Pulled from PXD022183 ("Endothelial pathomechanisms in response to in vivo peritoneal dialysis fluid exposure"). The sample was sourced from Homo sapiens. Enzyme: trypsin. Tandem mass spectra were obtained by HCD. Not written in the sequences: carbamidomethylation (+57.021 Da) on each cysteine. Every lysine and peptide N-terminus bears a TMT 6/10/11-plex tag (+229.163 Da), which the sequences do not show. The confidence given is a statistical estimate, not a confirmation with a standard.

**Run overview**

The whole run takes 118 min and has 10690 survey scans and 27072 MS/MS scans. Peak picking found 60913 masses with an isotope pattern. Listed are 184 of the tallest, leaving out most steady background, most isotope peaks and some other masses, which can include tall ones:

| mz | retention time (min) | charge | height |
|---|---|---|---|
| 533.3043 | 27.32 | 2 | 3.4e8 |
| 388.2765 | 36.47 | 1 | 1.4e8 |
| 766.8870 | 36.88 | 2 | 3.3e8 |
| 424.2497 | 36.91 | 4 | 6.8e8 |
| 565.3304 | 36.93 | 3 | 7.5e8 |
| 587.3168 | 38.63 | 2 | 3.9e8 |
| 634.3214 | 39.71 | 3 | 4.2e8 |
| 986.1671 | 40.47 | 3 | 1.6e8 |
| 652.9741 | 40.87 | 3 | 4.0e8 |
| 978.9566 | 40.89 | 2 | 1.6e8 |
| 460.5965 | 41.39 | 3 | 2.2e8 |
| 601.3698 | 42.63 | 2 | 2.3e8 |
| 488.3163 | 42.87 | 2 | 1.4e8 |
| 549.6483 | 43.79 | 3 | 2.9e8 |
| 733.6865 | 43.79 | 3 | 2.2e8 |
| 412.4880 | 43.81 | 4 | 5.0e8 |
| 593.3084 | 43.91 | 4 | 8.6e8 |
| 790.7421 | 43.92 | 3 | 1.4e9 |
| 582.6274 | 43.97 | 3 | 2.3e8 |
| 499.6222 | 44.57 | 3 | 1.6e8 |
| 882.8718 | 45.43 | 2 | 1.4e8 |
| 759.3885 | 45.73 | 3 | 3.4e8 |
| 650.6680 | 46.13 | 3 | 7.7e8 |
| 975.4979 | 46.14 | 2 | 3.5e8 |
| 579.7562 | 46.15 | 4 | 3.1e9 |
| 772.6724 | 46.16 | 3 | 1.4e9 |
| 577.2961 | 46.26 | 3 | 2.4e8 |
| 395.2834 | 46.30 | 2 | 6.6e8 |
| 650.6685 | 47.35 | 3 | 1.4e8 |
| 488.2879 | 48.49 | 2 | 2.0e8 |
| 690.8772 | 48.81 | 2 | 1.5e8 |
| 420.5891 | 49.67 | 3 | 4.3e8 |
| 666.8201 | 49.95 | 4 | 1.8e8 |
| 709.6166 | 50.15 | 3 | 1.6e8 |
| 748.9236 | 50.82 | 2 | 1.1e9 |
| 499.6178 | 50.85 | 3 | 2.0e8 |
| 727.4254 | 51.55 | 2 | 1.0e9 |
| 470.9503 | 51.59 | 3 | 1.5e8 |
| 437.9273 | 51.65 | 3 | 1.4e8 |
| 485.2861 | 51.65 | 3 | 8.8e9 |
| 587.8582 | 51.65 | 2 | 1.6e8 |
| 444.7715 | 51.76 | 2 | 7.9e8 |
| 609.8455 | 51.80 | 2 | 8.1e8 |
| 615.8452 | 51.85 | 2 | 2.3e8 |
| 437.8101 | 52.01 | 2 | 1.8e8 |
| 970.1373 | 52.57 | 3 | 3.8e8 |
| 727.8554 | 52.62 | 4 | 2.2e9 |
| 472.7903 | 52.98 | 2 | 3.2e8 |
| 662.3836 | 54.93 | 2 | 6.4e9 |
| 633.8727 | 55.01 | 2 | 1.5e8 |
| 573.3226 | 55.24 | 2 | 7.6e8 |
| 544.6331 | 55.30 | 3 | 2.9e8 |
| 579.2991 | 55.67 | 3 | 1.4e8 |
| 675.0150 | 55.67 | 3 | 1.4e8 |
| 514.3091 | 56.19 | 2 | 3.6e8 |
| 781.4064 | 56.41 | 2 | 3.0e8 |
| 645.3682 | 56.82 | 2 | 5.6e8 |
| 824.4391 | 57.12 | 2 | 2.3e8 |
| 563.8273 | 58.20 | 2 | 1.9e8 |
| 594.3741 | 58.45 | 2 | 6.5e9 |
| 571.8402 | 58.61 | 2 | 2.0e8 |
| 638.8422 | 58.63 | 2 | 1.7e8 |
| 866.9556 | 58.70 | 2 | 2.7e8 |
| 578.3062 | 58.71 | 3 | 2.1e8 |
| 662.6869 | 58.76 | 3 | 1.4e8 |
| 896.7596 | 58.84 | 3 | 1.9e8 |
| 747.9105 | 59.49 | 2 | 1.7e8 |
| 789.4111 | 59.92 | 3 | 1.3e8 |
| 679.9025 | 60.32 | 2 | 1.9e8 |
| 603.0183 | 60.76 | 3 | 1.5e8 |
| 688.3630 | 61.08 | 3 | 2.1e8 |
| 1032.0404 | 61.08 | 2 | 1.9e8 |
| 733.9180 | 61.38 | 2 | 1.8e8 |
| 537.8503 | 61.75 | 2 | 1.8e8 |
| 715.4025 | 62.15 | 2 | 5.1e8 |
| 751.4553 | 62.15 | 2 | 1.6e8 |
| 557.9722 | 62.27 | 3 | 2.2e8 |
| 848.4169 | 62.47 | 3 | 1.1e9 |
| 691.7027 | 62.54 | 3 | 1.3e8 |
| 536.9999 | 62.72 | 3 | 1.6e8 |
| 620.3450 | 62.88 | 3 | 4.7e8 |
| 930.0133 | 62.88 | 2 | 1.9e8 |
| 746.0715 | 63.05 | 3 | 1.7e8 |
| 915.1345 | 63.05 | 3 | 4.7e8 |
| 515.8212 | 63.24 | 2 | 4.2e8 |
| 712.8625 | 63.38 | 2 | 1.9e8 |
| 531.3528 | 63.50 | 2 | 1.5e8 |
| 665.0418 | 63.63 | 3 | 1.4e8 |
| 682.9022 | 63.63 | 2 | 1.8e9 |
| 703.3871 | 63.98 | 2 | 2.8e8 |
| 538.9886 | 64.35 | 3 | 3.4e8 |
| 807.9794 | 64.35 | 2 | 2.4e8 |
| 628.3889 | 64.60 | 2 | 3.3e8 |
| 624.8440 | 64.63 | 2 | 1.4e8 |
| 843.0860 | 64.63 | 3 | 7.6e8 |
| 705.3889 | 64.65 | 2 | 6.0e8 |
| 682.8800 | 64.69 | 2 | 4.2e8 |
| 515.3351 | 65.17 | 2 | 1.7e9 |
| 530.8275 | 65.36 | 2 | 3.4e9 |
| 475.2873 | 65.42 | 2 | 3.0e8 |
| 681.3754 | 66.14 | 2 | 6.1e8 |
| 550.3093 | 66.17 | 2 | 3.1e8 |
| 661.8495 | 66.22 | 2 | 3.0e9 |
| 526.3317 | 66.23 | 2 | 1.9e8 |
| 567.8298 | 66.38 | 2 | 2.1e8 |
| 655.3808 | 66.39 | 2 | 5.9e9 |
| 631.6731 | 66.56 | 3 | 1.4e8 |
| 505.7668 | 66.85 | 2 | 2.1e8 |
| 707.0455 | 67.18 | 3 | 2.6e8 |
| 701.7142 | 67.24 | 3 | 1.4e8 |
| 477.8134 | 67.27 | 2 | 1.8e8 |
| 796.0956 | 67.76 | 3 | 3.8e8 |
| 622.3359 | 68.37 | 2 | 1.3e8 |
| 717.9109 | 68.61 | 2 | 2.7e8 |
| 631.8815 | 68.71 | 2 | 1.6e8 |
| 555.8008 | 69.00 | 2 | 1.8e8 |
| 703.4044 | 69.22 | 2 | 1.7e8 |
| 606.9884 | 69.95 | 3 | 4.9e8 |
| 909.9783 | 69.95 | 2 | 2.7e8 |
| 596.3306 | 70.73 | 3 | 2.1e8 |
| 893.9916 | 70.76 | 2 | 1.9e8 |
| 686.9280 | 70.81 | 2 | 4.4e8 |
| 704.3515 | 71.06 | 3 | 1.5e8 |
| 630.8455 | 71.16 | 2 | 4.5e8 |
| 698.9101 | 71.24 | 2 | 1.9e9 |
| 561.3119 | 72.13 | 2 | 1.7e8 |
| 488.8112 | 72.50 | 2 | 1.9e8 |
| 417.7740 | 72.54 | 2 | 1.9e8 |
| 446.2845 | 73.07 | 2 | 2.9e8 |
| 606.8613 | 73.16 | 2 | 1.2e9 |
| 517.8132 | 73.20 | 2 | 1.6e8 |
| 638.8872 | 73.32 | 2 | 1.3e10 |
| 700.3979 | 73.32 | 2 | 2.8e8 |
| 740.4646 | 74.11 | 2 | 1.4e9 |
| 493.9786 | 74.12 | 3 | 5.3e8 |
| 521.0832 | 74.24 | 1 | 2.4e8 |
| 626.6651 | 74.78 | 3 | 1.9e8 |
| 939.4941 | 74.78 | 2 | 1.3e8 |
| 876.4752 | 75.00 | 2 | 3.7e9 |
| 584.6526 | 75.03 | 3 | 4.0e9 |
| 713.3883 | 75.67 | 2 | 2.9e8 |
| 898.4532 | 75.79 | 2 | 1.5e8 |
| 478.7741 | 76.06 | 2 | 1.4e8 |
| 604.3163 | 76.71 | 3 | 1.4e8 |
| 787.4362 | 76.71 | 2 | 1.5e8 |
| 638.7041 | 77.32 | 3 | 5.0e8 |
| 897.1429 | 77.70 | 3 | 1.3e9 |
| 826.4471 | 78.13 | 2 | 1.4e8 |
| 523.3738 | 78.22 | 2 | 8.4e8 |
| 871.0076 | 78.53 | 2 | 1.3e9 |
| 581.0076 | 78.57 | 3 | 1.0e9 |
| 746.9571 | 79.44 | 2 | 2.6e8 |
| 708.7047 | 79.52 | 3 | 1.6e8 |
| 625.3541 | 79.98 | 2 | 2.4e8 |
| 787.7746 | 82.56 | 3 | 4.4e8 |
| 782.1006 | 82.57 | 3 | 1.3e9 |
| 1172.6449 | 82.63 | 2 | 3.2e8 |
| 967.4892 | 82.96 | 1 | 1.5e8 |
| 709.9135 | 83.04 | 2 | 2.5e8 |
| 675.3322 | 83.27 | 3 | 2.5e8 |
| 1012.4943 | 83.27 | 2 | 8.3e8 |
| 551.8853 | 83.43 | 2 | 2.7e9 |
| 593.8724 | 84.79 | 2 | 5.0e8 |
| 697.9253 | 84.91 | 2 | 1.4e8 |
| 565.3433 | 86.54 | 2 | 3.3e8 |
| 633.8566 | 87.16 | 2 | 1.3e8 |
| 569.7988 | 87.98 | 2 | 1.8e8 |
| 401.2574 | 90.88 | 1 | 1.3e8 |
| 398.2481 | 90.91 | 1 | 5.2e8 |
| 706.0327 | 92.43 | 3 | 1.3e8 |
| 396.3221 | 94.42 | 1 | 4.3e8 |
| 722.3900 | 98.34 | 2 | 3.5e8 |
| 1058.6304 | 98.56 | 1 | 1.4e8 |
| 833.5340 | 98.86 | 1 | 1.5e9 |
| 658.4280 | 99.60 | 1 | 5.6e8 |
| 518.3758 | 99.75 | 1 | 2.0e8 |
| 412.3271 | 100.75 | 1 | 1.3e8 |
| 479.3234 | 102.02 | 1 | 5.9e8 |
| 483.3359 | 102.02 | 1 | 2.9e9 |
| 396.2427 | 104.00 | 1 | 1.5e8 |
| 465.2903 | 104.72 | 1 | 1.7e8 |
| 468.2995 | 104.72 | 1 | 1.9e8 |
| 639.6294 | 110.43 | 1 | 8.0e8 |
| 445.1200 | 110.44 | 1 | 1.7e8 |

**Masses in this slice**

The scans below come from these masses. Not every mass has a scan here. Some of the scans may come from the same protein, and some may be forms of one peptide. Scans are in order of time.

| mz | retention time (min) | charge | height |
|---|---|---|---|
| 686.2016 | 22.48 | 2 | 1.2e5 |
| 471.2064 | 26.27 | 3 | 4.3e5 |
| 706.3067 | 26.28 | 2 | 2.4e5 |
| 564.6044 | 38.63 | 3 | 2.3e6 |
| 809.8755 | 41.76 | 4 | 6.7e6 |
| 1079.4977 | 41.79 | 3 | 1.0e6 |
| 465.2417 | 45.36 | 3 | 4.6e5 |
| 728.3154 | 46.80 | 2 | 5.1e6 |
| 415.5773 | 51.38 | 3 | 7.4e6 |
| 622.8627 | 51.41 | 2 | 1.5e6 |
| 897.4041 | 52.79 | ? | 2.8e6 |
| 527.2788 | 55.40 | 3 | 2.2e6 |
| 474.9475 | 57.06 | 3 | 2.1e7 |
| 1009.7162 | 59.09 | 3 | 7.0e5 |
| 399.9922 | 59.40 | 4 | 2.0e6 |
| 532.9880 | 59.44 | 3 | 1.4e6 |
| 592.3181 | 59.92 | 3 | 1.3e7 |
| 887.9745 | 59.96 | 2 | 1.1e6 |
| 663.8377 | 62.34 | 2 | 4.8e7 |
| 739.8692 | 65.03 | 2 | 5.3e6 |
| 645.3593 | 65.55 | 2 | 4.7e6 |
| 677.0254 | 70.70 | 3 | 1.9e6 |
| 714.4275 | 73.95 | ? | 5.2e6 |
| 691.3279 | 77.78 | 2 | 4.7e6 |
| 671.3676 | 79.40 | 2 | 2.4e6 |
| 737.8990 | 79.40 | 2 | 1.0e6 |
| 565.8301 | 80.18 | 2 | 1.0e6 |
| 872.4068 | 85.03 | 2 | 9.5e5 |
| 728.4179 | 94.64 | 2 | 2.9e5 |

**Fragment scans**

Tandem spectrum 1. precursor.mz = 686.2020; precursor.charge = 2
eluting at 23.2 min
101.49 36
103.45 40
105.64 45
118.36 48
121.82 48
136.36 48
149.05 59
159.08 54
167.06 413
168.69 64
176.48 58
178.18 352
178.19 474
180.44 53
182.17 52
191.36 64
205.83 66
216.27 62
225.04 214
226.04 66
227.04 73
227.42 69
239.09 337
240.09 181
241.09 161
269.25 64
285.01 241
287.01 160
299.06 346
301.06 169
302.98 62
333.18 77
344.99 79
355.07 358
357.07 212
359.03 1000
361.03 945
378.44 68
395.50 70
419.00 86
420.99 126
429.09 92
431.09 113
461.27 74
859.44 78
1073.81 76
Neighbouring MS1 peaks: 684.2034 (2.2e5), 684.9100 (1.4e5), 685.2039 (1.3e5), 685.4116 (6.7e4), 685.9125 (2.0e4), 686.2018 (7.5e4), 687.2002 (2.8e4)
Possible peptides: none found

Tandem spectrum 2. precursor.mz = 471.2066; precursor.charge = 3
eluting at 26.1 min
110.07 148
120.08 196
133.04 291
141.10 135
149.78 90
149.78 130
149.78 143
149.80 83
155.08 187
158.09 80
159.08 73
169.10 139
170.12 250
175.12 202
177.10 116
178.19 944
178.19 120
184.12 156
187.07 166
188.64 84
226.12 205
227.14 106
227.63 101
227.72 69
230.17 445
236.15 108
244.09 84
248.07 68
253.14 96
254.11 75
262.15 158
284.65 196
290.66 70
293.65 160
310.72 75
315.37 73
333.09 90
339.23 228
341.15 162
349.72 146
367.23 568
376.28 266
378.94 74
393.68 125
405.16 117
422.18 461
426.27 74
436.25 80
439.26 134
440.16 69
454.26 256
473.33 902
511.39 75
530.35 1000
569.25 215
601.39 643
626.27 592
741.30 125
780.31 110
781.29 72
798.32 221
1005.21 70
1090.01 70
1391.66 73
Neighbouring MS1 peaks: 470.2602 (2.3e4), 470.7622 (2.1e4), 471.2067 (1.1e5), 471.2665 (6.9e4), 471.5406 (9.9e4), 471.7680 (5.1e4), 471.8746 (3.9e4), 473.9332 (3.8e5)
Possible peptides:
1) HSCGDGFCSR (99%)
Source protein: Fibrillin-1 (FBN1, P35555)
Peaks accounted for: 175.12 [y1 +R], 262.15 [y2 +S], 422.18 [y3 +C], 569.25 [y4 +F], 626.27 [y5 +G], 741.30 [y6 +D], 798.32 [y7 +G], 367.23 [b1 +H], 184.12 [b1^2+], 454.26 [b2 +S], 227.63 [b2^2+], 393.68 [b5^2+ +CGD], 158.09 [y1-17], 405.16 [y3-17], 780.31 [y7-18], 781.29 [y7-17], 436.25 [b2-18], 339.23 [a1], 426.27 [a2], 333.09 [internal CGD], 110.07 [imm. H], 120.08 [imm. F], 133.04 [imm. C(cam)], 230.17 [tag ion]

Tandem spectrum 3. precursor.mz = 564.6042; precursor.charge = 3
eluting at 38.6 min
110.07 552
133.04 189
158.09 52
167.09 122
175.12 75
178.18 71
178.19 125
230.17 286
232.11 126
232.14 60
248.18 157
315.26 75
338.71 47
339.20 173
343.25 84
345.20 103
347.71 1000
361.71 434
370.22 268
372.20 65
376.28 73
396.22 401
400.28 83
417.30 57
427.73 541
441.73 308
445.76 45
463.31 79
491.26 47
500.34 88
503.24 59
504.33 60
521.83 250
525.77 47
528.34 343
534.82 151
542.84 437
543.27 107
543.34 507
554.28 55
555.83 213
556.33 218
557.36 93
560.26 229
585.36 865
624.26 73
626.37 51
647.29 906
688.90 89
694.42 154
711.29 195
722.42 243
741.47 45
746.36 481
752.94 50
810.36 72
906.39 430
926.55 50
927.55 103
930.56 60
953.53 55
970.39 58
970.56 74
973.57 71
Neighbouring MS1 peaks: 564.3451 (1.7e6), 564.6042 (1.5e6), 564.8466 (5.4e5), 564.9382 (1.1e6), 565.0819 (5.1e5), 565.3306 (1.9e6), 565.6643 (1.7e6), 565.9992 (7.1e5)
Possible peptides:
1) IGQGHCVSGM[+15.9949]GMGR (55%)
2) IGQGHCVSGMGM[+15.9949]GR (45%)
Same sequence; the site is what is uncertain.
Source protein: Fibrillin-1 (FBN1, P35555)
Peaks accounted for, assuming the first: 175.12 [y1 +R], 232.14 [y2 +G], 624.26 [y6], 711.29 [y7 +S], 810.36 [y8 +V], 970.39 [y9 +C], 343.25 [b1 +I], 400.28 [b2 +G], 528.34 [b3 +Q], 585.36 [b4 +G], 722.42 [b5 +H], 361.71 [b5^2+], 441.73 [b6^2+ +C], 491.26 [b7^2+ +V], 158.09 [y1-17], 503.24 [y5-64], 560.26 [y6-64], 647.29 [y7-64], 746.36 [y8-64], 906.39 [y9-64], 525.77 [b8-18^2+], 554.28 [b9-18^2+], 315.26 [a1], 500.34 [a3], 557.36 [a4], 694.42 [a5], 543.27 [prec-64^3+], 110.07 [imm. H], 133.04 [imm. C(cam)], 230.17 [tag ion]

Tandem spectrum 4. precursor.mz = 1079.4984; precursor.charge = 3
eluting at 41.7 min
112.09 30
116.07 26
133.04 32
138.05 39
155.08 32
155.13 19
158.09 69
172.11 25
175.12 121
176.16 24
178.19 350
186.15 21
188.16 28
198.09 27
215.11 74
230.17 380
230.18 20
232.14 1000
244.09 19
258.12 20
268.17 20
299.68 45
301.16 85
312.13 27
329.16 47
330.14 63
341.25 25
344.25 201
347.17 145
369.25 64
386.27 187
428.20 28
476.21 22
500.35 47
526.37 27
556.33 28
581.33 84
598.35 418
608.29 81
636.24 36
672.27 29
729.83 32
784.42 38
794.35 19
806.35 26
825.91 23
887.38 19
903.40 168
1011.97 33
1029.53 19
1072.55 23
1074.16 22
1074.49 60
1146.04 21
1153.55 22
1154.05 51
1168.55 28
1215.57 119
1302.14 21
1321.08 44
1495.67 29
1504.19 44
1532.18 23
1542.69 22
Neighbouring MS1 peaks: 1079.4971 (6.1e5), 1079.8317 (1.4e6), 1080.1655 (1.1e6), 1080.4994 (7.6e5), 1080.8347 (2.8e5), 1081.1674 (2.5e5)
Possible peptides:
1) RPDGEGCVDENECQTKPGICEN[+0.9840]GR (99%)
Source protein: Fibrillin-1 (FBN1, P35555)
Peaks accounted for: 175.12 [y1 +R], 232.14 [y2 +G], 347.17 [y3 +N[+0.9840]], 476.21 [y4 +E], 636.24 [y5 +C], 806.35 [y7 +GI], 903.40 [y8 +P], 386.27 [b1 +R], 598.35 [b3 +PD], 299.68 [b3^2+], 784.42 [b5 +GE], 1215.57 [b9], 608.29 [b9^2+], 729.83 [b11^2+ +EN], 794.35 [b12^2+ +E], 158.09 [y1-17], 215.11 [y2-17], 329.16 [y3-18], 330.14 [y3-17], 581.33 [b3-17], 155.08 [internal PG], 244.09 [internal EN], 268.17 [internal PGI], 428.20 [internal PGIC], 672.27 [internal PGICEN[+0.9840]], 112.09 [imm. R-17], 133.04 [imm. C(cam)], 230.17 [tag ion]

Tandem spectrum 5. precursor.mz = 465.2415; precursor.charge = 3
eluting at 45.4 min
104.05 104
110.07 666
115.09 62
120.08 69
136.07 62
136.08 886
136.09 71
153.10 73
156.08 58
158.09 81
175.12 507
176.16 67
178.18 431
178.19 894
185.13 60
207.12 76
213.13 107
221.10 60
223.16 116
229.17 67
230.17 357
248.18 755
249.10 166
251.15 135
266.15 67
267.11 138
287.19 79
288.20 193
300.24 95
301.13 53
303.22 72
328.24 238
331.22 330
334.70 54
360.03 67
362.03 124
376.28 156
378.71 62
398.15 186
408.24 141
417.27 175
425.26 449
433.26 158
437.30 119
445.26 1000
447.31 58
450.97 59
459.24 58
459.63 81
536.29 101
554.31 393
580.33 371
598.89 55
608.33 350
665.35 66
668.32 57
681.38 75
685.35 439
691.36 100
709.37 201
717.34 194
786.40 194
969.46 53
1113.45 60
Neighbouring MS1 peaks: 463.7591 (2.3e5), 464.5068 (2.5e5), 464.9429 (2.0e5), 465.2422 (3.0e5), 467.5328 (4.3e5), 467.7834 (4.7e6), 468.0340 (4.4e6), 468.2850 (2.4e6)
Possible peptides:
1) TNYTMEHIR (99%)
Source protein: Alpha-actinin-1 (ACTN1, P12814) (or a close relative)
Peaks accounted for: 175.12 [y1 +R], 288.20 [y2 +I], 425.26 [y3 +H], 213.13 [y3^2+], 554.31 [y4 +E], 685.35 [y5 +M], 786.40 [y6 +T], 331.22 [b1 +T], 445.26 [b2 +N], 608.33 [b3 +Y], 709.37 [b4 +T], 969.46 [b6 +ME], 158.09 [y1-17], 408.24 [y3-17], 536.29 [y4-18], 668.32 [y5-17], 691.36 [b4-18], 303.22 [a1], 417.27 [a2], 580.33 [a3], 681.38 [a4], 459.24 [prec-18^3+], 223.16 [internal HI-28], 249.10 [internal EH-18], 251.15 [internal HI], 267.11 [internal EH], 398.15 [internal MEH], 104.05 [imm. M], 110.07 [imm. H], 136.08 [imm. Y], 230.17 [tag ion]

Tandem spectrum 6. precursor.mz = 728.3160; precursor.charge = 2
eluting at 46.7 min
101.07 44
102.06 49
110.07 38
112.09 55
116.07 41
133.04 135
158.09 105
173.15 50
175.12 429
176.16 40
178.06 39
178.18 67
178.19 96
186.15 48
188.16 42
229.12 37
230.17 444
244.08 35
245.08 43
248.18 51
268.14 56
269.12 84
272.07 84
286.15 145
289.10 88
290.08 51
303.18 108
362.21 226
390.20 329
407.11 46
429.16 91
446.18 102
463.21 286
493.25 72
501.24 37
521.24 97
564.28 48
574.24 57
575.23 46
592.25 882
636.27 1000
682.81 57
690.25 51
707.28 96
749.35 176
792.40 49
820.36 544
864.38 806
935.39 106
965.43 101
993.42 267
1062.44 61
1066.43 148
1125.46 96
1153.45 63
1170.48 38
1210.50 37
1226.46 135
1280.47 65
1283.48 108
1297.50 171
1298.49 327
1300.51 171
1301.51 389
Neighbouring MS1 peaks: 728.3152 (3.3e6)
Possible peptides:
1) CMDIDECQR (99%)
Source protein: Fibrillin-1 (FBN1, P35555)
Peaks accounted for: 175.12 [y1 +R], 303.18 [y2 +Q], 463.21 [y3 +C], 592.25 [y4 +E], 707.28 [y5 +D], 820.36 [y6 +I], 935.39 [y7 +D], 1066.43 [y8 +M], 390.20 [b1 +C], 521.24 [b2 +M], 636.27 [b3 +D], 749.35 [b4 +I], 864.38 [b5 +D], 993.42 [b6 +E], 1153.45 [b7 +C], 158.09 [y1-17], 286.15 [y2-17], 446.18 [y3-17], 574.24 [y4-18], 575.23 [y4-17], 690.25 [y5-17], 362.21 [a1], 493.25 [a2], 965.43 [a6], 1125.46 [a7], 229.12 [internal DI], 245.08 [internal DE], 272.07 [internal EC-18], 289.10 [internal CQ], 290.08 [internal EC], 101.07 [imm. Q], 102.06 [imm. E], 112.09 [imm. R-17], 133.04 [imm. C(cam)], 230.17 [tag ion]

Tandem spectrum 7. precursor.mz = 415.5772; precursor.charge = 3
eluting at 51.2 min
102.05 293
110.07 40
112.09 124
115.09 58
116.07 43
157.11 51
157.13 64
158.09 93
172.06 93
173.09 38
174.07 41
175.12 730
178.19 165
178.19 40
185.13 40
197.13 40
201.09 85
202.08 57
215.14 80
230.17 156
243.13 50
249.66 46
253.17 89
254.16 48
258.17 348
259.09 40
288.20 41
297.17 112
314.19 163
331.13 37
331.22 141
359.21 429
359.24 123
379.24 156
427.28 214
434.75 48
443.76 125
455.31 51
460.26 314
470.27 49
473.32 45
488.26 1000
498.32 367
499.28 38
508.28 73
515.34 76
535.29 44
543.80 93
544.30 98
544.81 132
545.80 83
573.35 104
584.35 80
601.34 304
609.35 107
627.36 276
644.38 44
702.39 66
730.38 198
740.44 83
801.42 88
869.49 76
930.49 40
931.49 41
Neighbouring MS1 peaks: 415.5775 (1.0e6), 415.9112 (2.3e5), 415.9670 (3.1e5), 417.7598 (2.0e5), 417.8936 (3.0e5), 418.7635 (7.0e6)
Possible peptides:
1) EELEALRR (99%)
Source protein: Periplakin (PPL, O60437) (or a close relative)
Peaks accounted for: 175.12 [y1 +R], 331.22 [y2 +R], 515.34 [y4 +AL], 258.17 [y4^2+], 644.38 [y5 +E], 379.24 [y6^2+ +L], 443.76 [y7^2+ +E], 359.21 [b1 +E], 488.26 [b2 +E], 601.34 [b3 +L], 730.38 [b4 +E], 801.42 [b5 +A], 157.11 [y1-18], 158.09 [y1-17], 314.19 [y2-17], 427.28 [y3-17], 498.32 [y4-17], 249.66 [y4-17^2+], 627.36 [y5-17], 740.44 [y6-17], 869.49 [y7-17], 434.75 [y7-18^2+], 460.26 [a2], 573.35 [a3], 702.39 [a4], 157.13 [internal AL-28], 173.09 [internal EA-28], 185.13 [internal AL], 201.09 [internal EA], 215.14 [internal EL-28], 243.13 [internal EL], 470.27 [internal EALR], 102.05 [imm. E], 112.09 [imm. R-17], 230.17 [tag ion]

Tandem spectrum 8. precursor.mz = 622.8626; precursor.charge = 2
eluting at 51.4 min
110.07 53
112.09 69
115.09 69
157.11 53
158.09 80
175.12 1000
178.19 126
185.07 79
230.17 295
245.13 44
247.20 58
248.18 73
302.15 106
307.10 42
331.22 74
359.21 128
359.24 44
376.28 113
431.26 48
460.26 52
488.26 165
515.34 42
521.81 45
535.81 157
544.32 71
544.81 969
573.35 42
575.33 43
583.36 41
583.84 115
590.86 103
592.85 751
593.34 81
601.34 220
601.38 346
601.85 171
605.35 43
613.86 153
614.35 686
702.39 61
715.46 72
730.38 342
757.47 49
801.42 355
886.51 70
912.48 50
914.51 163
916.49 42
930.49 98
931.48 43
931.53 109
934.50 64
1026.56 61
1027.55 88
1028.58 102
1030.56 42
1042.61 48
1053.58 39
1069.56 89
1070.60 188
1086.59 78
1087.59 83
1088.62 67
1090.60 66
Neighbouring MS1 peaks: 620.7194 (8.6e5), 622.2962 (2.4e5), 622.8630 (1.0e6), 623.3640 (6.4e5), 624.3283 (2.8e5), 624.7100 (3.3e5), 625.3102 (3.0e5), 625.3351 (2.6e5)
Same neutral mass as scan 7, at another charge and at about the same time. Shared peaks include scan 7's b1, b2, b3, b4, b5, y1, y2 and y4.
Possible peptides:
1) EELEALRR (95%)
Source protein: Periplakin (PPL, O60437) (or a close relative)
Peaks accounted for: 175.12 [y1 +R], 331.22 [y2 +R], 515.34 [y4 +AL], 757.47 [y6 +LE], 886.51 [y7 +E], 359.21 [b1 +E], 488.26 [b2 +E], 601.34 [b3 +L], 730.38 [b4 +E], 801.42 [b5 +A], 914.51 [b6 +L], 1070.60 [b7 +R], 535.81 [b7^2+], 157.11 [y1-18], 158.09 [y1-17], 1053.58 [b7-17], 460.26 [a2], 573.35 [a3], 702.39 [a4], 1042.61 [a7], 613.86 [prec-18^2+], 614.35 [prec-17^2+], 112.09 [imm. R-17], 230.17 [tag ion]

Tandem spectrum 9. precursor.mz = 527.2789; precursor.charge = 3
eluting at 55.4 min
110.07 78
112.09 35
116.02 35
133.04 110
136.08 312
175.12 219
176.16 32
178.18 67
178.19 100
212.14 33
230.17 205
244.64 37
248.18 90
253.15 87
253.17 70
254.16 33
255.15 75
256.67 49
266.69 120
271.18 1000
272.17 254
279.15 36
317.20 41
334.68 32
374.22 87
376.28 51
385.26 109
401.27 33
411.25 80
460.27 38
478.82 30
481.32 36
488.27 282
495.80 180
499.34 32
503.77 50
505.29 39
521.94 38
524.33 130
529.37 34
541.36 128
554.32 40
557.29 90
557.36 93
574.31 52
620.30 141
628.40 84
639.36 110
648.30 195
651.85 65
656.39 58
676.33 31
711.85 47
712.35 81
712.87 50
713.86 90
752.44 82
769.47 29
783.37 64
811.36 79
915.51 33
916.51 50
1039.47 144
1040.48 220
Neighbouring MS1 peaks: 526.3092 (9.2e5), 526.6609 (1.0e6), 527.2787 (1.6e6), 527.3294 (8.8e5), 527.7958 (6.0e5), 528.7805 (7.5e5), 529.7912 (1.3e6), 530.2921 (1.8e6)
Possible peptides:
1) SGNCYLDIRPR (99%)
Source protein: Fibrillin-1 (FBN1, P35555)
Peaks accounted for: 175.12 [y1 +R], 272.17 [y2 +P], 541.36 [y4 +IR], 271.18 [y4^2+], 656.39 [y5 +D], 769.47 [y6 +L], 317.20 [b1 +S], 374.22 [b2 +G], 488.27 [b3 +N], 648.30 [b4 +C], 811.36 [b5 +Y], 1039.47 [b7 +LD], 254.16 [y2-18], 255.15 [y2-17], 411.25 [y3-17], 524.33 [y4-17], 639.36 [y5-17], 752.44 [y6-17], 915.51 [y7-17], 460.27 [a3], 620.30 [a4], 783.37 [a5], 112.09 [imm. R-17], 133.04 [imm. C(cam)], 136.08 [imm. Y], 230.17 [tag ion]

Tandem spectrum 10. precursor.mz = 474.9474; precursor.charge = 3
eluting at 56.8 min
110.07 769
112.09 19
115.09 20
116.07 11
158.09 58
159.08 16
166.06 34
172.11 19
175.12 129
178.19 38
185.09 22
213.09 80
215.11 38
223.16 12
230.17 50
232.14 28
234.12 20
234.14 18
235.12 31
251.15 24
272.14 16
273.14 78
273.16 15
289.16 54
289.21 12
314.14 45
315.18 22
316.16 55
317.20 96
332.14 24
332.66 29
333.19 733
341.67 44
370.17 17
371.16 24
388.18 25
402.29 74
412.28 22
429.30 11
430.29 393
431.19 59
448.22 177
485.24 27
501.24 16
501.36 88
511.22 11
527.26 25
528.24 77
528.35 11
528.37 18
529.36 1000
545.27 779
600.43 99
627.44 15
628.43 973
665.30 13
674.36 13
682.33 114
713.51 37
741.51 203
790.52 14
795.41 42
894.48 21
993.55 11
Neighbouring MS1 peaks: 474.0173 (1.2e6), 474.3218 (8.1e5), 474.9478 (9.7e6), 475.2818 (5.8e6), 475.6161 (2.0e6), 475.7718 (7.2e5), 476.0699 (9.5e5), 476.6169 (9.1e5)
Possible peptides:
1) SIVVIHPDTGR (99%)
Source protein: Periplakin (PPL, O60437)
Peaks accounted for: 175.12 [y1 +R], 232.14 [y2 +G], 333.19 [y3 +T], 448.22 [y4 +D], 545.27 [y5 +P], 273.14 [y5^2+], 682.33 [y6 +H], 341.67 [y6^2+], 795.41 [y7 +I], 894.48 [y8 +V], 993.55 [y9 +V], 317.20 [b1 +S], 430.29 [b2 +I], 529.36 [b3 +V], 628.43 [b4 +V], 741.51 [b5 +I], 158.09 [y1-17], 215.11 [y2-17], 315.18 [y3-18], 316.16 [y3-17], 431.19 [y4-17], 527.26 [y5-18], 528.24 [y5-17], 665.30 [y6-17], 332.66 [y6-18^2+], 412.28 [b2-18], 289.21 [a1], 402.29 [a2], 501.36 [a3], 600.43 [a4], 713.51 [a5], 159.08 [internal TG], 185.09 [internal PD-28], 213.09 [internal PD], 223.16 [internal IH-28], 235.12 [internal HP], 251.15 [internal IH], 314.14 [internal PDT], 371.16 [internal PDTG], 110.07 [imm. H], 112.09 [imm. R-17], 230.17 [tag ion]

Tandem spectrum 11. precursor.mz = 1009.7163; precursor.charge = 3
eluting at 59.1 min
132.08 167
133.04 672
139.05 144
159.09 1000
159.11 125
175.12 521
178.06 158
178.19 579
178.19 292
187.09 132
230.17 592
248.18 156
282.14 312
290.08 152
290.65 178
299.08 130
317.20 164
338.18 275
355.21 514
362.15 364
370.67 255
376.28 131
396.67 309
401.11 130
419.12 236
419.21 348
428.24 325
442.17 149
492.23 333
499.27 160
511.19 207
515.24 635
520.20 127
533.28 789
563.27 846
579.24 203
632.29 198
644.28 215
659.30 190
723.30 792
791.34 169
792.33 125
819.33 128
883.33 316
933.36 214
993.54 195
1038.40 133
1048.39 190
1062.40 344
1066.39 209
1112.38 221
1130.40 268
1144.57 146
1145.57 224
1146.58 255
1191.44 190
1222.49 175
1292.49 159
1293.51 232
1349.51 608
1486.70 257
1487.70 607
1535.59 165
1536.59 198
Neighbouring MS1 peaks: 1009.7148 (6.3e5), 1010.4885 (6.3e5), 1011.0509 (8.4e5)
Possible peptides:
1) M[+15.9949]DACCCSVGAAWGTEECEECPM[+15.9949]R (90%)
Source protein: Fibrillin-1 (FBN1, P35555)
Peaks accounted for: 175.12 [y1 +R], 419.21 [y3 +PM[+15.9949]], 579.24 [y4 +C], 492.23 [b2 +M[+15.9949]D], 563.27 [b3 +A], 723.30 [b4 +C], 883.33 [b5 +C], 1130.40 [b7 +CS], 355.21 [y3-64], 515.24 [y4-64], 644.28 [y5-64], 933.36 [y7-64], 1062.40 [y8-64], 1191.44 [y9-64], 1292.49 [y10-64], 1349.51 [y11-64], 1535.59 [y12-64], 428.24 [b2-64], 499.27 [b3-64], 659.30 [b4-64], 819.33 [b5-64], 1066.39 [b7-64], 1112.38 [b7-18], 1222.49 [b9-64], 401.11 [internal EEC-18], 419.12 [internal EEC], 133.04 [imm. C(cam)], 159.09 [imm. W], 230.17 [tag ion], 1536.59 [y12-64 iso1]

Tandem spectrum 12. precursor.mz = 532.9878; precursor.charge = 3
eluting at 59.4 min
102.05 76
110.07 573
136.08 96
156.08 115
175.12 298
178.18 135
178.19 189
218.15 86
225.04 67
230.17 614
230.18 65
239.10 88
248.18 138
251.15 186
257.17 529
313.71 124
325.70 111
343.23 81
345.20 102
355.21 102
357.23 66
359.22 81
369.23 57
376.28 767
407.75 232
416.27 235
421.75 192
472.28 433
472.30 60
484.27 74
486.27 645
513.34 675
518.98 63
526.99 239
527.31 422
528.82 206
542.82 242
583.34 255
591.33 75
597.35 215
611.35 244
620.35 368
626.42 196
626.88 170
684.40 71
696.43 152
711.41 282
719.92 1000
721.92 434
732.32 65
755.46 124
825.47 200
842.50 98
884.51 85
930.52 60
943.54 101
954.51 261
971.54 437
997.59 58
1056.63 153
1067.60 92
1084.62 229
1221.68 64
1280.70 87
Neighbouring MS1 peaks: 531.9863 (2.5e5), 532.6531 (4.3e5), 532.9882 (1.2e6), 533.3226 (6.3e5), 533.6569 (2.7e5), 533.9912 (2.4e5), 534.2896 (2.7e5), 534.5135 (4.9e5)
Possible peptides:
1) DRVLEELHK (99%)
Source protein: Isoform 6 of Tropomyosin alpha-1 chain (TPM1, P09493-6)
Peaks accounted for: 376.28 [y1 +K], 513.34 [y2 +H], 257.17 [y2^2+], 626.42 [y3 +L], 313.71 [y3^2+], 755.46 [y4 +E], 884.51 [y5 +E], 997.59 [y6 +L], 626.88 [y8^2+ +RV], 345.20 [b1 +D], 251.15 [b2^2+ +R], 357.23 [b4^2+ +VL], 842.50 [b5 +E], 421.75 [b5^2+], 971.54 [b6 +E], 486.27 [b6^2+], 1084.62 [b7 +L], 542.82 [b7^2+], 1221.68 [b8 +H], 611.35 [b8^2+], 369.23 [y4-18^2+], 484.27 [b2-17], 583.34 [b3-17], 696.43 [b4-17], 825.47 [b5-17], 954.51 [b6-17], 1067.60 [b7-17], 943.54 [a6], 1056.63 [a7], 526.99 [prec-18^3+], 527.31 [prec-17^3+], 102.05 [imm. E], 110.07 [imm. H], 230.17 [tag ion]

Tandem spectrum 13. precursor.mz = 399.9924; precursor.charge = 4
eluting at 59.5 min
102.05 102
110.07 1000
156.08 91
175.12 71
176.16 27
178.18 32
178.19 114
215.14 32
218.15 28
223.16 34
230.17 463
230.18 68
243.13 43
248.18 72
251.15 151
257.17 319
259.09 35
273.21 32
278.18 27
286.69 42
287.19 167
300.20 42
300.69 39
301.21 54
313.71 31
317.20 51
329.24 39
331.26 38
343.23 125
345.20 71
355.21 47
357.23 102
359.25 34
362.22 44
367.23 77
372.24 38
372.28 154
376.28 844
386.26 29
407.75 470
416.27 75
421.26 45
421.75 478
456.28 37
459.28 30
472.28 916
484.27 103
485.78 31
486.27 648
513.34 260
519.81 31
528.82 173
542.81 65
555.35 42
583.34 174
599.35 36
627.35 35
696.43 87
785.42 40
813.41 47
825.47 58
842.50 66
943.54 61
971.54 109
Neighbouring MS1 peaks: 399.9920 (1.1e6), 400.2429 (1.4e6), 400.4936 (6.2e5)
Same neutral mass as scan 12, in a different charge state and at about the same time. The peaks in common include that scan's b5^2+, b6, b6^2+, b7^2+, y1, y2, y2^2+ and y3^2+.
Possible peptides:
1) DRVLEELHK (99%)
Source protein: Isoform 6 of Tropomyosin alpha-1 chain (TPM1, P09493-6)
Peaks accounted for: 376.28 [y1 +K], 513.34 [y2 +H], 257.17 [y2^2+], 313.71 [y3^2+ +L], 345.20 [b1 +D], 251.15 [b2^2+ +R], 300.69 [b3^2+ +V], 357.23 [b4^2+ +L], 842.50 [b5 +E], 421.75 [b5^2+], 971.54 [b6 +E], 486.27 [b6^2+], 542.81 [b7^2+ +L], 359.25 [y1-17], 484.27 [b2-17], 583.34 [b3-17], 696.43 [b4-17], 825.47 [b5-17], 317.20 [a1], 943.54 [a6], 215.14 [internal LE-28], 243.13 [internal LE], 259.09 [internal EE], 102.05 [imm. E], 110.07 [imm. H], 230.17 [tag ion]

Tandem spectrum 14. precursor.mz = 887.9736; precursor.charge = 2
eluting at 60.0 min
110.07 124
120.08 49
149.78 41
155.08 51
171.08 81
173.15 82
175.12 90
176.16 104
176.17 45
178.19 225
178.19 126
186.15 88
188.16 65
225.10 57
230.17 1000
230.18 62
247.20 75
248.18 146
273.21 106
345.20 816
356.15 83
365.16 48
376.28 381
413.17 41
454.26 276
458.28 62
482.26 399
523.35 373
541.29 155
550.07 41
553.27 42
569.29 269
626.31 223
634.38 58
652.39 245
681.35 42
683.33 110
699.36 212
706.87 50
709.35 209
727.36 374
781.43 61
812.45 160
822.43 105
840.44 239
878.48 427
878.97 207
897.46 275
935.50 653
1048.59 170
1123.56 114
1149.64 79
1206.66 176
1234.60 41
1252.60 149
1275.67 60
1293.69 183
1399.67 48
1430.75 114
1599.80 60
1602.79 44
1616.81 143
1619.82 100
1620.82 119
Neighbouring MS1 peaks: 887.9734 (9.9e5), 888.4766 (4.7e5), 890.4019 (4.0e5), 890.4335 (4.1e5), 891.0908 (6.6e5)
Possible peptides:
1) DHSGTLGPEEFK (99%)
Source protein: Alpha-actinin-1 (ACTN1, P12814)
Peaks accounted for: 376.28 [y1 +K], 523.35 [y2 +F], 652.39 [y3 +E], 781.43 [y4 +E], 878.48 [y5 +P], 935.50 [y6 +G], 1048.59 [y7 +L], 1149.64 [y8 +T], 1206.66 [y9 +G], 1293.69 [y10 +S], 1430.75 [y11 +H], 345.20 [b1 +D], 482.26 [b2 +H], 569.29 [b3 +S], 626.31 [b4 +G], 727.36 [b5 +T], 840.44 [b6 +L], 897.46 [b7 +G], 1123.56 [b9 +PE], 1252.60 [b10 +E], 1399.67 [b11 +F], 634.38 [y3-18], 1275.67 [y10-18], 706.87 [y11-18^2+], 709.35 [b5-18], 822.43 [b6-18], 553.27 [b9-18^2+], 1234.60 [b10-18], 454.26 [a2], 541.29 [a3], 699.36 [a5], 812.45 [a6], 878.97 [prec-18^2+], 155.08 [internal GP], 225.10 [internal HS], 356.15 [internal PEE], 413.17 [internal GPEE], 110.07 [imm. H], 120.08 [imm. F], 230.17 [tag ion]

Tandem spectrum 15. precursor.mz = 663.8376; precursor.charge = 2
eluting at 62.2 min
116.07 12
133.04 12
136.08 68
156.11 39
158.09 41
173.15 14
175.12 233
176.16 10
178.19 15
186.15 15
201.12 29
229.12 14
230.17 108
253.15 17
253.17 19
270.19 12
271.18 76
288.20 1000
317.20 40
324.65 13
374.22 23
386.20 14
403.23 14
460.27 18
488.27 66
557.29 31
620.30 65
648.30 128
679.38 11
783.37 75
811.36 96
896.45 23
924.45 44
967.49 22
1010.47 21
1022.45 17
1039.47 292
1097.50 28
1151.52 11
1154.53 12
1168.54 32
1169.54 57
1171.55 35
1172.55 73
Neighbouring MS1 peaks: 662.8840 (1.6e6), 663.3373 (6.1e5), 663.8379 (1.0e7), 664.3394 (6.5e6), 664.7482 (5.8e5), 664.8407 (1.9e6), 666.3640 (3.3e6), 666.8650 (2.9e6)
Relative to scan 9, the neutral mass is about 253.15 Da lighter. Shared peaks include that scan's b1, b2, b3, b4, b5, b7 and y1. Shifted by that mass: scan 9's y4 to 288.20 (y2 here), y5 to 403.23 (y3 here).
Possible peptides:
1) SGNCYLDIR (99%)
Source protein: Fibrillin-1 (FBN1, P35555)
Peaks accounted for: 175.12 [y1 +R], 288.20 [y2 +I], 403.23 [y3 +D], 679.38 [y5 +YL], 1010.47 [y8 +GNC], 317.20 [b1 +S], 374.22 [b2 +G], 488.27 [b3 +N], 648.30 [b4 +C], 811.36 [b5 +Y], 924.45 [b6 +L], 1039.47 [b7 +D], 158.09 [y1-17], 270.19 [y2-18], 271.18 [y2-17], 386.20 [y3-17], 1022.45 [b7-17], 460.27 [a3], 620.30 [a4], 783.37 [a5], 896.45 [a6], 201.12 [internal LD-28], 229.12 [internal LD], 133.04 [imm. C(cam)], 136.08 [imm. Y], 230.17 [tag ion]

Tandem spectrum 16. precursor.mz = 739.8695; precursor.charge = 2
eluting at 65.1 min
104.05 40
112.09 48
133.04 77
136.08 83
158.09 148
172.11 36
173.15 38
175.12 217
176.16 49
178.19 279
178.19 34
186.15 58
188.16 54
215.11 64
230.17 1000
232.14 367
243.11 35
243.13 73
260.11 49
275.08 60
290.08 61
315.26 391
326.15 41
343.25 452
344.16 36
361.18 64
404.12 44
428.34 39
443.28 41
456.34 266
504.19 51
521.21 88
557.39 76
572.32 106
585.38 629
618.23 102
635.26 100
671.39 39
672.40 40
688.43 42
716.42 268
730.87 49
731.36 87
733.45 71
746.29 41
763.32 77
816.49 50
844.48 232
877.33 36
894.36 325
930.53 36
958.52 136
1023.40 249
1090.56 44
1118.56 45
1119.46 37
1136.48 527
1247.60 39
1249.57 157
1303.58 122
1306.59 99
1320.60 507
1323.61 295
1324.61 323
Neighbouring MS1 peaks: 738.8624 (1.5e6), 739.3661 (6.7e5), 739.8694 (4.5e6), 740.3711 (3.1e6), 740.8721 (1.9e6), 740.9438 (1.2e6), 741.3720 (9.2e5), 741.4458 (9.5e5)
Possible peptides:
1) ILEMQNCEGR (99%)
Source protein: Inositol polyphosphate 5-phosphatase K (INPP5K, Q9BT40)
Peaks accounted for: 175.12 [y1 +R], 232.14 [y2 +G], 361.18 [y3 +E], 521.21 [y4 +C], 635.26 [y5 +N], 763.32 [y6 +Q], 894.36 [y7 +M], 1023.40 [y8 +E], 1136.48 [y9 +L], 343.25 [b1 +I], 456.34 [b2 +L], 585.38 [b3 +E], 716.42 [b4 +M], 844.48 [b5 +Q], 958.52 [b6 +N], 1118.56 [b7 +C], 1247.60 [b8 +E], 158.09 [y1-17], 215.11 [y2-17], 344.16 [y3-17], 504.19 [y4-17], 618.23 [y5-17], 746.29 [y6-17], 877.33 [y7-17], 1119.46 [y9-17], 315.26 [a1], 428.34 [a2], 557.39 [a3], 688.43 [a4], 816.49 [a5], 930.53 [a6], 1090.56 [a7], 730.87 [prec-18^2+], 731.36 [prec-17^2+], 243.11 [internal QN], 243.13 [internal LE], 260.11 [internal MQ], 275.08 [internal NC], 290.08 [internal CE], 404.12 [internal NCE], 104.05 [imm. M], 112.09 [imm. R-17], 133.04 [imm. C(cam)], 230.17 [tag ion]

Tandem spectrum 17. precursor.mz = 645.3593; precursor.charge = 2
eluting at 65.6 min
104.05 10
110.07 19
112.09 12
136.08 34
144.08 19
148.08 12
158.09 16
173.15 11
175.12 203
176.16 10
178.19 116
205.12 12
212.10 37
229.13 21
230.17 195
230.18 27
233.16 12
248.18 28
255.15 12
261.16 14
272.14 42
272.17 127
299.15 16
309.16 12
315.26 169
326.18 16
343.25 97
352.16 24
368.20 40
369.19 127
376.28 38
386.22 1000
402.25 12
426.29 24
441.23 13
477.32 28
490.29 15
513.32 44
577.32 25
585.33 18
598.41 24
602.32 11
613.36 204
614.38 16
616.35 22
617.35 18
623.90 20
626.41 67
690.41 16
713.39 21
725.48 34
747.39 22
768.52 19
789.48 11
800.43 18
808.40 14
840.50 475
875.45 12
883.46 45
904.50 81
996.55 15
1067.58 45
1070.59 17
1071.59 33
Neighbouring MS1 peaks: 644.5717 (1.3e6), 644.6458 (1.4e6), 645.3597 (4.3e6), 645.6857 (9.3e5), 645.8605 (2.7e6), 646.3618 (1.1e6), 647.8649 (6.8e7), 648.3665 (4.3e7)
Possible peptides:
1) IM[+15.9949]SIVDPNR (99%)
Source protein: Alpha-actinin-1 (ACTN1, P12814)
Peaks accounted for: 175.12 [y1 +R], 386.22 [y3 +PN], 713.39 [y6 +IVD], 800.43 [y7 +S], 343.25 [b1 +I], 490.29 [b2 +M[+15.9949]], 577.32 [b3 +S], 690.41 [b4 +I], 789.48 [b5 +V], 904.50 [b6 +D], 158.09 [y1-17], 272.14 [y2-17], 368.20 [y3-18], 369.19 [y3-17], 883.46 [y8-64], 426.29 [b2-64], 513.32 [b3-64], 626.41 [b4-64], 725.48 [b5-64], 840.50 [b6-64], 315.26 [a1], 613.36 [prec-64^2+], 212.10 [internal PN], 104.05 [imm. M], 112.09 [imm. R-17], 230.17 [tag ion]
Looks chimeric with: LESGMQNMSIHTK/3 at m/z 645.35, with 376.28 [y1], 477.32 [y2], 614.38 [y3], 616.35 [b4], 747.39 [b5], 875.45 [b6]

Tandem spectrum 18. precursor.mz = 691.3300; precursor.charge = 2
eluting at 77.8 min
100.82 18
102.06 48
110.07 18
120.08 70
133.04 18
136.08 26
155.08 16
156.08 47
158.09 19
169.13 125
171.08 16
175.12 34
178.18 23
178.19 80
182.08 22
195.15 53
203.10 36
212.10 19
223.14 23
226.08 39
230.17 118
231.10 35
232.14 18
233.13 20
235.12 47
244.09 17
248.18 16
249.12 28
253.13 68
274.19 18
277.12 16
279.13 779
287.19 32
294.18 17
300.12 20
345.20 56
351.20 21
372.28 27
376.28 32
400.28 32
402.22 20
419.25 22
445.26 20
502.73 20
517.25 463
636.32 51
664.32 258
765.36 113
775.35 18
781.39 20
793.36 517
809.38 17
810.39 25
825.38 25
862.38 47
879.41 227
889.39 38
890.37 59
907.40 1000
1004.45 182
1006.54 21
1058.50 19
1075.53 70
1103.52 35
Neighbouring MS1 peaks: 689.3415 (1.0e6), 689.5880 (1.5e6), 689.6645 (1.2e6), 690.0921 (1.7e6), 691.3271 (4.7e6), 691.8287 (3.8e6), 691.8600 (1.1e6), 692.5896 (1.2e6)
Possible peptides:
1) DGDFENPVPY (99%)
Source protein: Endoplasmic reticulum resident protein 29 (ERP29, P30040)
Peaks accounted for: 182.08 [y1 +Y], 279.13 [y2 +P], 345.20 [b1 +D], 402.22 [b2 +G], 517.25 [b3 +D], 664.32 [b4 +F], 793.36 [b5 +E], 907.40 [b6 +N], 1004.45 [b7 +P], 1103.52 [b8 +V], 775.35 [b5-18], 889.39 [b6-18], 890.37 [b6-17], 636.32 [a4], 765.36 [a5], 879.41 [a6], 1075.53 [a8], 212.10 [internal NP], 226.08 [internal EN-18], 244.09 [internal EN], 249.12 [internal FE-28], 277.12 [internal FE], 294.18 [internal PVP], 102.06 [imm. E], 120.08 [imm. F], 136.08 [imm. Y], 230.17 [tag ion]

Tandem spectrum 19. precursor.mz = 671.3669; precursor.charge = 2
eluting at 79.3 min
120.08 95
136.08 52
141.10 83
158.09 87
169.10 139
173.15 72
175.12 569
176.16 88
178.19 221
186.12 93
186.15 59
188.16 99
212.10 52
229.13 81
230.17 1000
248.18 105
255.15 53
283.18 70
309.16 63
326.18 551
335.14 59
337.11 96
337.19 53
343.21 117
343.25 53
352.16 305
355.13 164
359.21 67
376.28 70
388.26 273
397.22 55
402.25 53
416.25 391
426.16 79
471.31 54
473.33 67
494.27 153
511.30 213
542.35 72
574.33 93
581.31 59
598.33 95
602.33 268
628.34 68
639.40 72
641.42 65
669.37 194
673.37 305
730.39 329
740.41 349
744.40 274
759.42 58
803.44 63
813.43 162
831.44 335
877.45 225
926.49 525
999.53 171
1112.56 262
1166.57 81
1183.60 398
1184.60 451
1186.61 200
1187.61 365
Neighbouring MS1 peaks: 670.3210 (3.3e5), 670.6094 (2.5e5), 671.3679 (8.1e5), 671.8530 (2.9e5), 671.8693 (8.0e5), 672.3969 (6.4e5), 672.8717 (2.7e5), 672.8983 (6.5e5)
Possible peptides:
1) WWAASPAPAR (99%)
Source protein: LEM domain-containing protein 2 (LEMD2, Q8NC56)
Peaks accounted for: 175.12 [y1 +R], 343.21 [y3 +PA], 511.30 [y5 +PA], 598.33 [y6 +S], 669.37 [y7 +A], 740.41 [y8 +A], 926.49 [y9 +W], 416.25 [b1 +W], 602.33 [b2 +W], 673.37 [b3 +A], 744.40 [b4 +A], 831.44 [b5 +S], 999.53 [b7 +PA], 158.09 [y1-17], 229.13 [y2-17], 326.18 [y3-17], 397.22 [y4-17], 494.27 [y5-17], 581.31 [y6-17], 813.43 [b5-18], 388.26 [a1], 574.33 [a2], 803.44 [a5], 141.10 [internal PA-28], 169.10 [internal PA], 337.19 [internal PAPA], 230.17 [tag ion]

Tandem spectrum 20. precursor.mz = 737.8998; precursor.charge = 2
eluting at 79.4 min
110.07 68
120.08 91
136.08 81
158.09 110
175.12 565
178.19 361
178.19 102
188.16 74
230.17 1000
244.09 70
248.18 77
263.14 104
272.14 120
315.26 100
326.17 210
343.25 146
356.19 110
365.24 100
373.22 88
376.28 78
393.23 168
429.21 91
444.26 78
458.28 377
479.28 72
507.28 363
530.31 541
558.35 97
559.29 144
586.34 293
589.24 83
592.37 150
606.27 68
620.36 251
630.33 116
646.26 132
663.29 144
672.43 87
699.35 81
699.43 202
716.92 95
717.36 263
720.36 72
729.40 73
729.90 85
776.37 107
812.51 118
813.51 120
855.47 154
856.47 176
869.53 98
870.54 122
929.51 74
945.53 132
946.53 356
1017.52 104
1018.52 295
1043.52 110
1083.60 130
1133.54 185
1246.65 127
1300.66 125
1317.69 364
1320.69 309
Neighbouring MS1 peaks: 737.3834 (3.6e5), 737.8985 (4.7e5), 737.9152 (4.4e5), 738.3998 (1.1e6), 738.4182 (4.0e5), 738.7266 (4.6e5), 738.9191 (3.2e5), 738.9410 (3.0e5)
Possible peptides:
1) LDQLLGPSCSR (99%)
Source protein: Piezo-type mechanosensitive ion channel component 1 (PIEZO1, Q92508)
Peaks accounted for: 175.12 [y1 +R], 606.27 [y5], 663.29 [y6 +G], 776.37 [y7 +L], 1017.52 [y9 +QL], 343.25 [b1 +L], 458.28 [b2 +D], 586.34 [b3 +Q], 699.43 [b4 +L], 812.51 [b5 +L], 869.53 [b6 +G], 158.09 [y1-17], 589.24 [y5-17], 646.26 [y6-17], 315.26 [a1], 558.35 [a3], 230.17 [tag ion], 813.51 [b5 iso1]

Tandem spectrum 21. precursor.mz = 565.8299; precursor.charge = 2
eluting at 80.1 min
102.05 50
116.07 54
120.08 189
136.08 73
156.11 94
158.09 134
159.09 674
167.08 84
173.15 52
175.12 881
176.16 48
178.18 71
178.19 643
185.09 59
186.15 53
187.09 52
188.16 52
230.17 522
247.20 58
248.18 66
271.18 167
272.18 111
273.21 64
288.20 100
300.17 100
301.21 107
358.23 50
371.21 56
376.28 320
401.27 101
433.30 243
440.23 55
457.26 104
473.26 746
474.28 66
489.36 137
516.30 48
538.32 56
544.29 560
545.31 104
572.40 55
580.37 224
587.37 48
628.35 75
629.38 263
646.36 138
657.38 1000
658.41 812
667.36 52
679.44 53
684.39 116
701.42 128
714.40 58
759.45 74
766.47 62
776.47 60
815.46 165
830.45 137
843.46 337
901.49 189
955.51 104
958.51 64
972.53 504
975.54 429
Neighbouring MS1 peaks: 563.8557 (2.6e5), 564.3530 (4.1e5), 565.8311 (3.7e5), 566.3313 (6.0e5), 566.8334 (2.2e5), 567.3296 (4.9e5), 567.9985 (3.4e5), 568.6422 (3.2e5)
Possible peptides:
1) AGDALWLR (99%)
Source protein: Fermitin family homolog 3 (FERMT3, Q86UX7)
Peaks accounted for: 175.12 [y1 +R], 288.20 [y2 +L], 474.28 [y3 +W], 587.37 [y4 +L], 658.41 [y5 +A], 830.45 [y7 +GD], 301.21 [b1 +A], 358.23 [b2 +G], 473.26 [b3 +D], 544.29 [b4 +A], 657.38 [b5 +L], 843.46 [b6 +W], 158.09 [y1-17], 271.18 [y2-17], 457.26 [y3-17], 273.21 [a1], 516.30 [a4], 629.38 [a5], 815.46 [a6], 272.18 [internal LW-28], 300.17 [internal LW], 371.21 [internal ALW], 159.09 [imm. W], 230.17 [tag ion]

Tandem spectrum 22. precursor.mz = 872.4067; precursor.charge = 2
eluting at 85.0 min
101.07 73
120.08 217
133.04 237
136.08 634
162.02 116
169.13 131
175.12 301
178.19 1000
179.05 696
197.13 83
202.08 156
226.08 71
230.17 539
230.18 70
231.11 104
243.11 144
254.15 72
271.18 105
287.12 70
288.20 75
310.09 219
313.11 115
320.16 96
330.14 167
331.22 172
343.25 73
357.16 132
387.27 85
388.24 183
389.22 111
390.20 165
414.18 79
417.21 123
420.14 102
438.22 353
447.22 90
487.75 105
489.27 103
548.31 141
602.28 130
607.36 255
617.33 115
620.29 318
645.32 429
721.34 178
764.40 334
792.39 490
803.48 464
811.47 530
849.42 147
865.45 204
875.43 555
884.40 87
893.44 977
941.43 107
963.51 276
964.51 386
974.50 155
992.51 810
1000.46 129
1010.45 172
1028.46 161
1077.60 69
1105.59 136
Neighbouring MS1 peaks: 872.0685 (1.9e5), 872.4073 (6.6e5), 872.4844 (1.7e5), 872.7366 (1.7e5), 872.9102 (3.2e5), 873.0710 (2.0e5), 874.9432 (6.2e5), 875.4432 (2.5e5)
Possible peptides:
1) TGPCFTVISNQMC (99%)
Source protein: Fibrillin-1 (FBN1, P35555)
Peaks accounted for: 179.05 [y1 +C], 310.09 [y2 +M], 331.22 [b1 +T], 388.24 [b2 +G], 645.32 [b4 +PC], 792.39 [b5 +F], 893.44 [b6 +T], 992.51 [b7 +V], 1105.59 [b8 +I], 420.14 [y3-18], 875.43 [b6-18], 974.50 [b7-18], 617.33 [a4], 764.40 [a5], 865.45 [a6], 964.51 [a7], 1077.60 [a8], 330.14 [internal SNQ], 101.07 [imm. Q], 120.08 [imm. F], 133.04 [imm. C(cam)], 230.17 [tag ion]

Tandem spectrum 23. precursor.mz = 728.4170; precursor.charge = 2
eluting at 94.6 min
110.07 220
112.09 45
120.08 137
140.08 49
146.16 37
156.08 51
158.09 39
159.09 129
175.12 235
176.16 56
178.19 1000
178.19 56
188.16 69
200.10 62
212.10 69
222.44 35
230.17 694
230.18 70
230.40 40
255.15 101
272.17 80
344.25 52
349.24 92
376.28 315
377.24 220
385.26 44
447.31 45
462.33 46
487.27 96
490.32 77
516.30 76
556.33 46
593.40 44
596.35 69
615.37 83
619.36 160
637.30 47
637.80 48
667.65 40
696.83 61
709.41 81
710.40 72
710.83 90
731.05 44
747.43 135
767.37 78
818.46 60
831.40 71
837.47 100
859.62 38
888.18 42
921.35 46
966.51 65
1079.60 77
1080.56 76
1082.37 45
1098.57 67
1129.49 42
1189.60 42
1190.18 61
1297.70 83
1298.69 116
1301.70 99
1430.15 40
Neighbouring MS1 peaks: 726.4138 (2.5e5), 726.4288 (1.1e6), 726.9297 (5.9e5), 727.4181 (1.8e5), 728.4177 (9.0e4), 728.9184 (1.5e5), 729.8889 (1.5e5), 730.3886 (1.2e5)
Possible peptides:
1) FLEQAFDK (99%)
Source protein: BTB/POZ domain-containing protein KCTD12 (KCTD12, Q96CX2)
Peaks accounted for: 376.28 [y1 +K], 709.41 [y4 +AFD], 837.47 [y5 +Q], 966.51 [y6 +E], 1079.60 [y7 +L], 377.24 [b1 +F], 490.32 [b2 +L], 619.36 [b3 +E], 747.43 [b4 +Q], 818.46 [b5 +A], 1080.56 [b7 +FD], 349.24 [a1], 462.33 [a2], 120.08 [imm. F], 230.17 [tag ion]

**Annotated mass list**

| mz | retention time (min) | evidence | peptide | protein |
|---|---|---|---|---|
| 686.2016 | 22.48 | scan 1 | unknown | - |
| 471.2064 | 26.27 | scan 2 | HSCGDGFCSR | FBN1 |
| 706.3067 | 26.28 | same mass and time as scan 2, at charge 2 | HSCGDGFCSR | FBN1 |
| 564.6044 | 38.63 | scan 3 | IGQGHCVSGM[+15.9949]GMGR (site uncertain) | FBN1 |
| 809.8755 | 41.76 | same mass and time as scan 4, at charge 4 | RPDGEGCVDENECQTKPGICEN[+0.9840]GR | FBN1 |
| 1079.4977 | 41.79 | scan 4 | RPDGEGCVDENECQTKPGICEN[+0.9840]GR | FBN1 |
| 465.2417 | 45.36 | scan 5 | TNYTMEHIR | ACTN1 (or a close relative) |
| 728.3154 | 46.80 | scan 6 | CMDIDECQR | FBN1 |
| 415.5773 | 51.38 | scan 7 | EELEALRR | PPL (or a close relative) |
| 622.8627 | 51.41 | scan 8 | EELEALRR | PPL (or a close relative) |
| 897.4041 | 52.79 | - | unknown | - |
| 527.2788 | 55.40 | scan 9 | SGNCYLDIRPR | FBN1 |
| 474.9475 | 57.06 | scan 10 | SIVVIHPDTGR | PPL |
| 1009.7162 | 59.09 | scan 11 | M[+15.9949]DACCCSVGAAWGTEECEECPM[+15.9949]R | FBN1 |
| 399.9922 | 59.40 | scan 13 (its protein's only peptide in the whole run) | DRVLEELHK | TPM1 (rests on one peptide) |
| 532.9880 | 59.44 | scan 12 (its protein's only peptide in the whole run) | DRVLEELHK | TPM1 (rests on one peptide) |
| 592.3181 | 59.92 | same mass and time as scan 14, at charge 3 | DHSGTLGPEEFK | ACTN1 |
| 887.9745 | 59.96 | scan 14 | DHSGTLGPEEFK | ACTN1 |
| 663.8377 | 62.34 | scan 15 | SGNCYLDIR | FBN1 |
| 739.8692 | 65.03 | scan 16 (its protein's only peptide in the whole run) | ILEMQNCEGR | INPP5K (rests on one peptide) |
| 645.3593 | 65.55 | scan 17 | IM[+15.9949]SIVDPNR | ACTN1 |
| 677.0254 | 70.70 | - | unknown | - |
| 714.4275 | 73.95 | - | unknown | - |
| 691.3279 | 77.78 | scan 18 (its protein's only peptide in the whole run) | DGDFENPVPY | ERP29 (rests on one peptide) |
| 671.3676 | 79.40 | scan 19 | WWAASPAPAR | LEMD2 |
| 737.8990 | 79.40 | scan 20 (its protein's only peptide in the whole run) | LDQLLGPSCSR | PIEZO1 (rests on one peptide) |
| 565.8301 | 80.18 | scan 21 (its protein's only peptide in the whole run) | AGDALWLR | FERMT3 (rests on one peptide) |
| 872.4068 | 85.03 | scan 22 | TGPCFTVISNQMC | FBN1 |
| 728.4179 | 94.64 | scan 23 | FLEQAFDK | KCTD12 |

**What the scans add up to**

- Scans 2, 3, 4, 6, 9, 11, 15 and 22: 8 peptides of Fibrillin-1 (FBN1, P35555). These scans cover residues 87-96, 183-195, 977-999, 1111-1119, 1531-1541, 2283-2306 and 2681-2694 of its 2871 residues.
- Scans 5, 14 and 17: 3 peptides of Alpha-actinin-1 (ACTN1, P12814). These scans cover residues 706-714, 761-772 and 795-803 of its 892 residues. 1 of the peptides could also come from a close relative.
- Scans 7, 8 and 10: 2 peptides of Periplakin (PPL, O60437). These scans cover residues 1015-1022 and 1657-1667 of its 1756 residues. 1 of the peptides could also come from a close relative.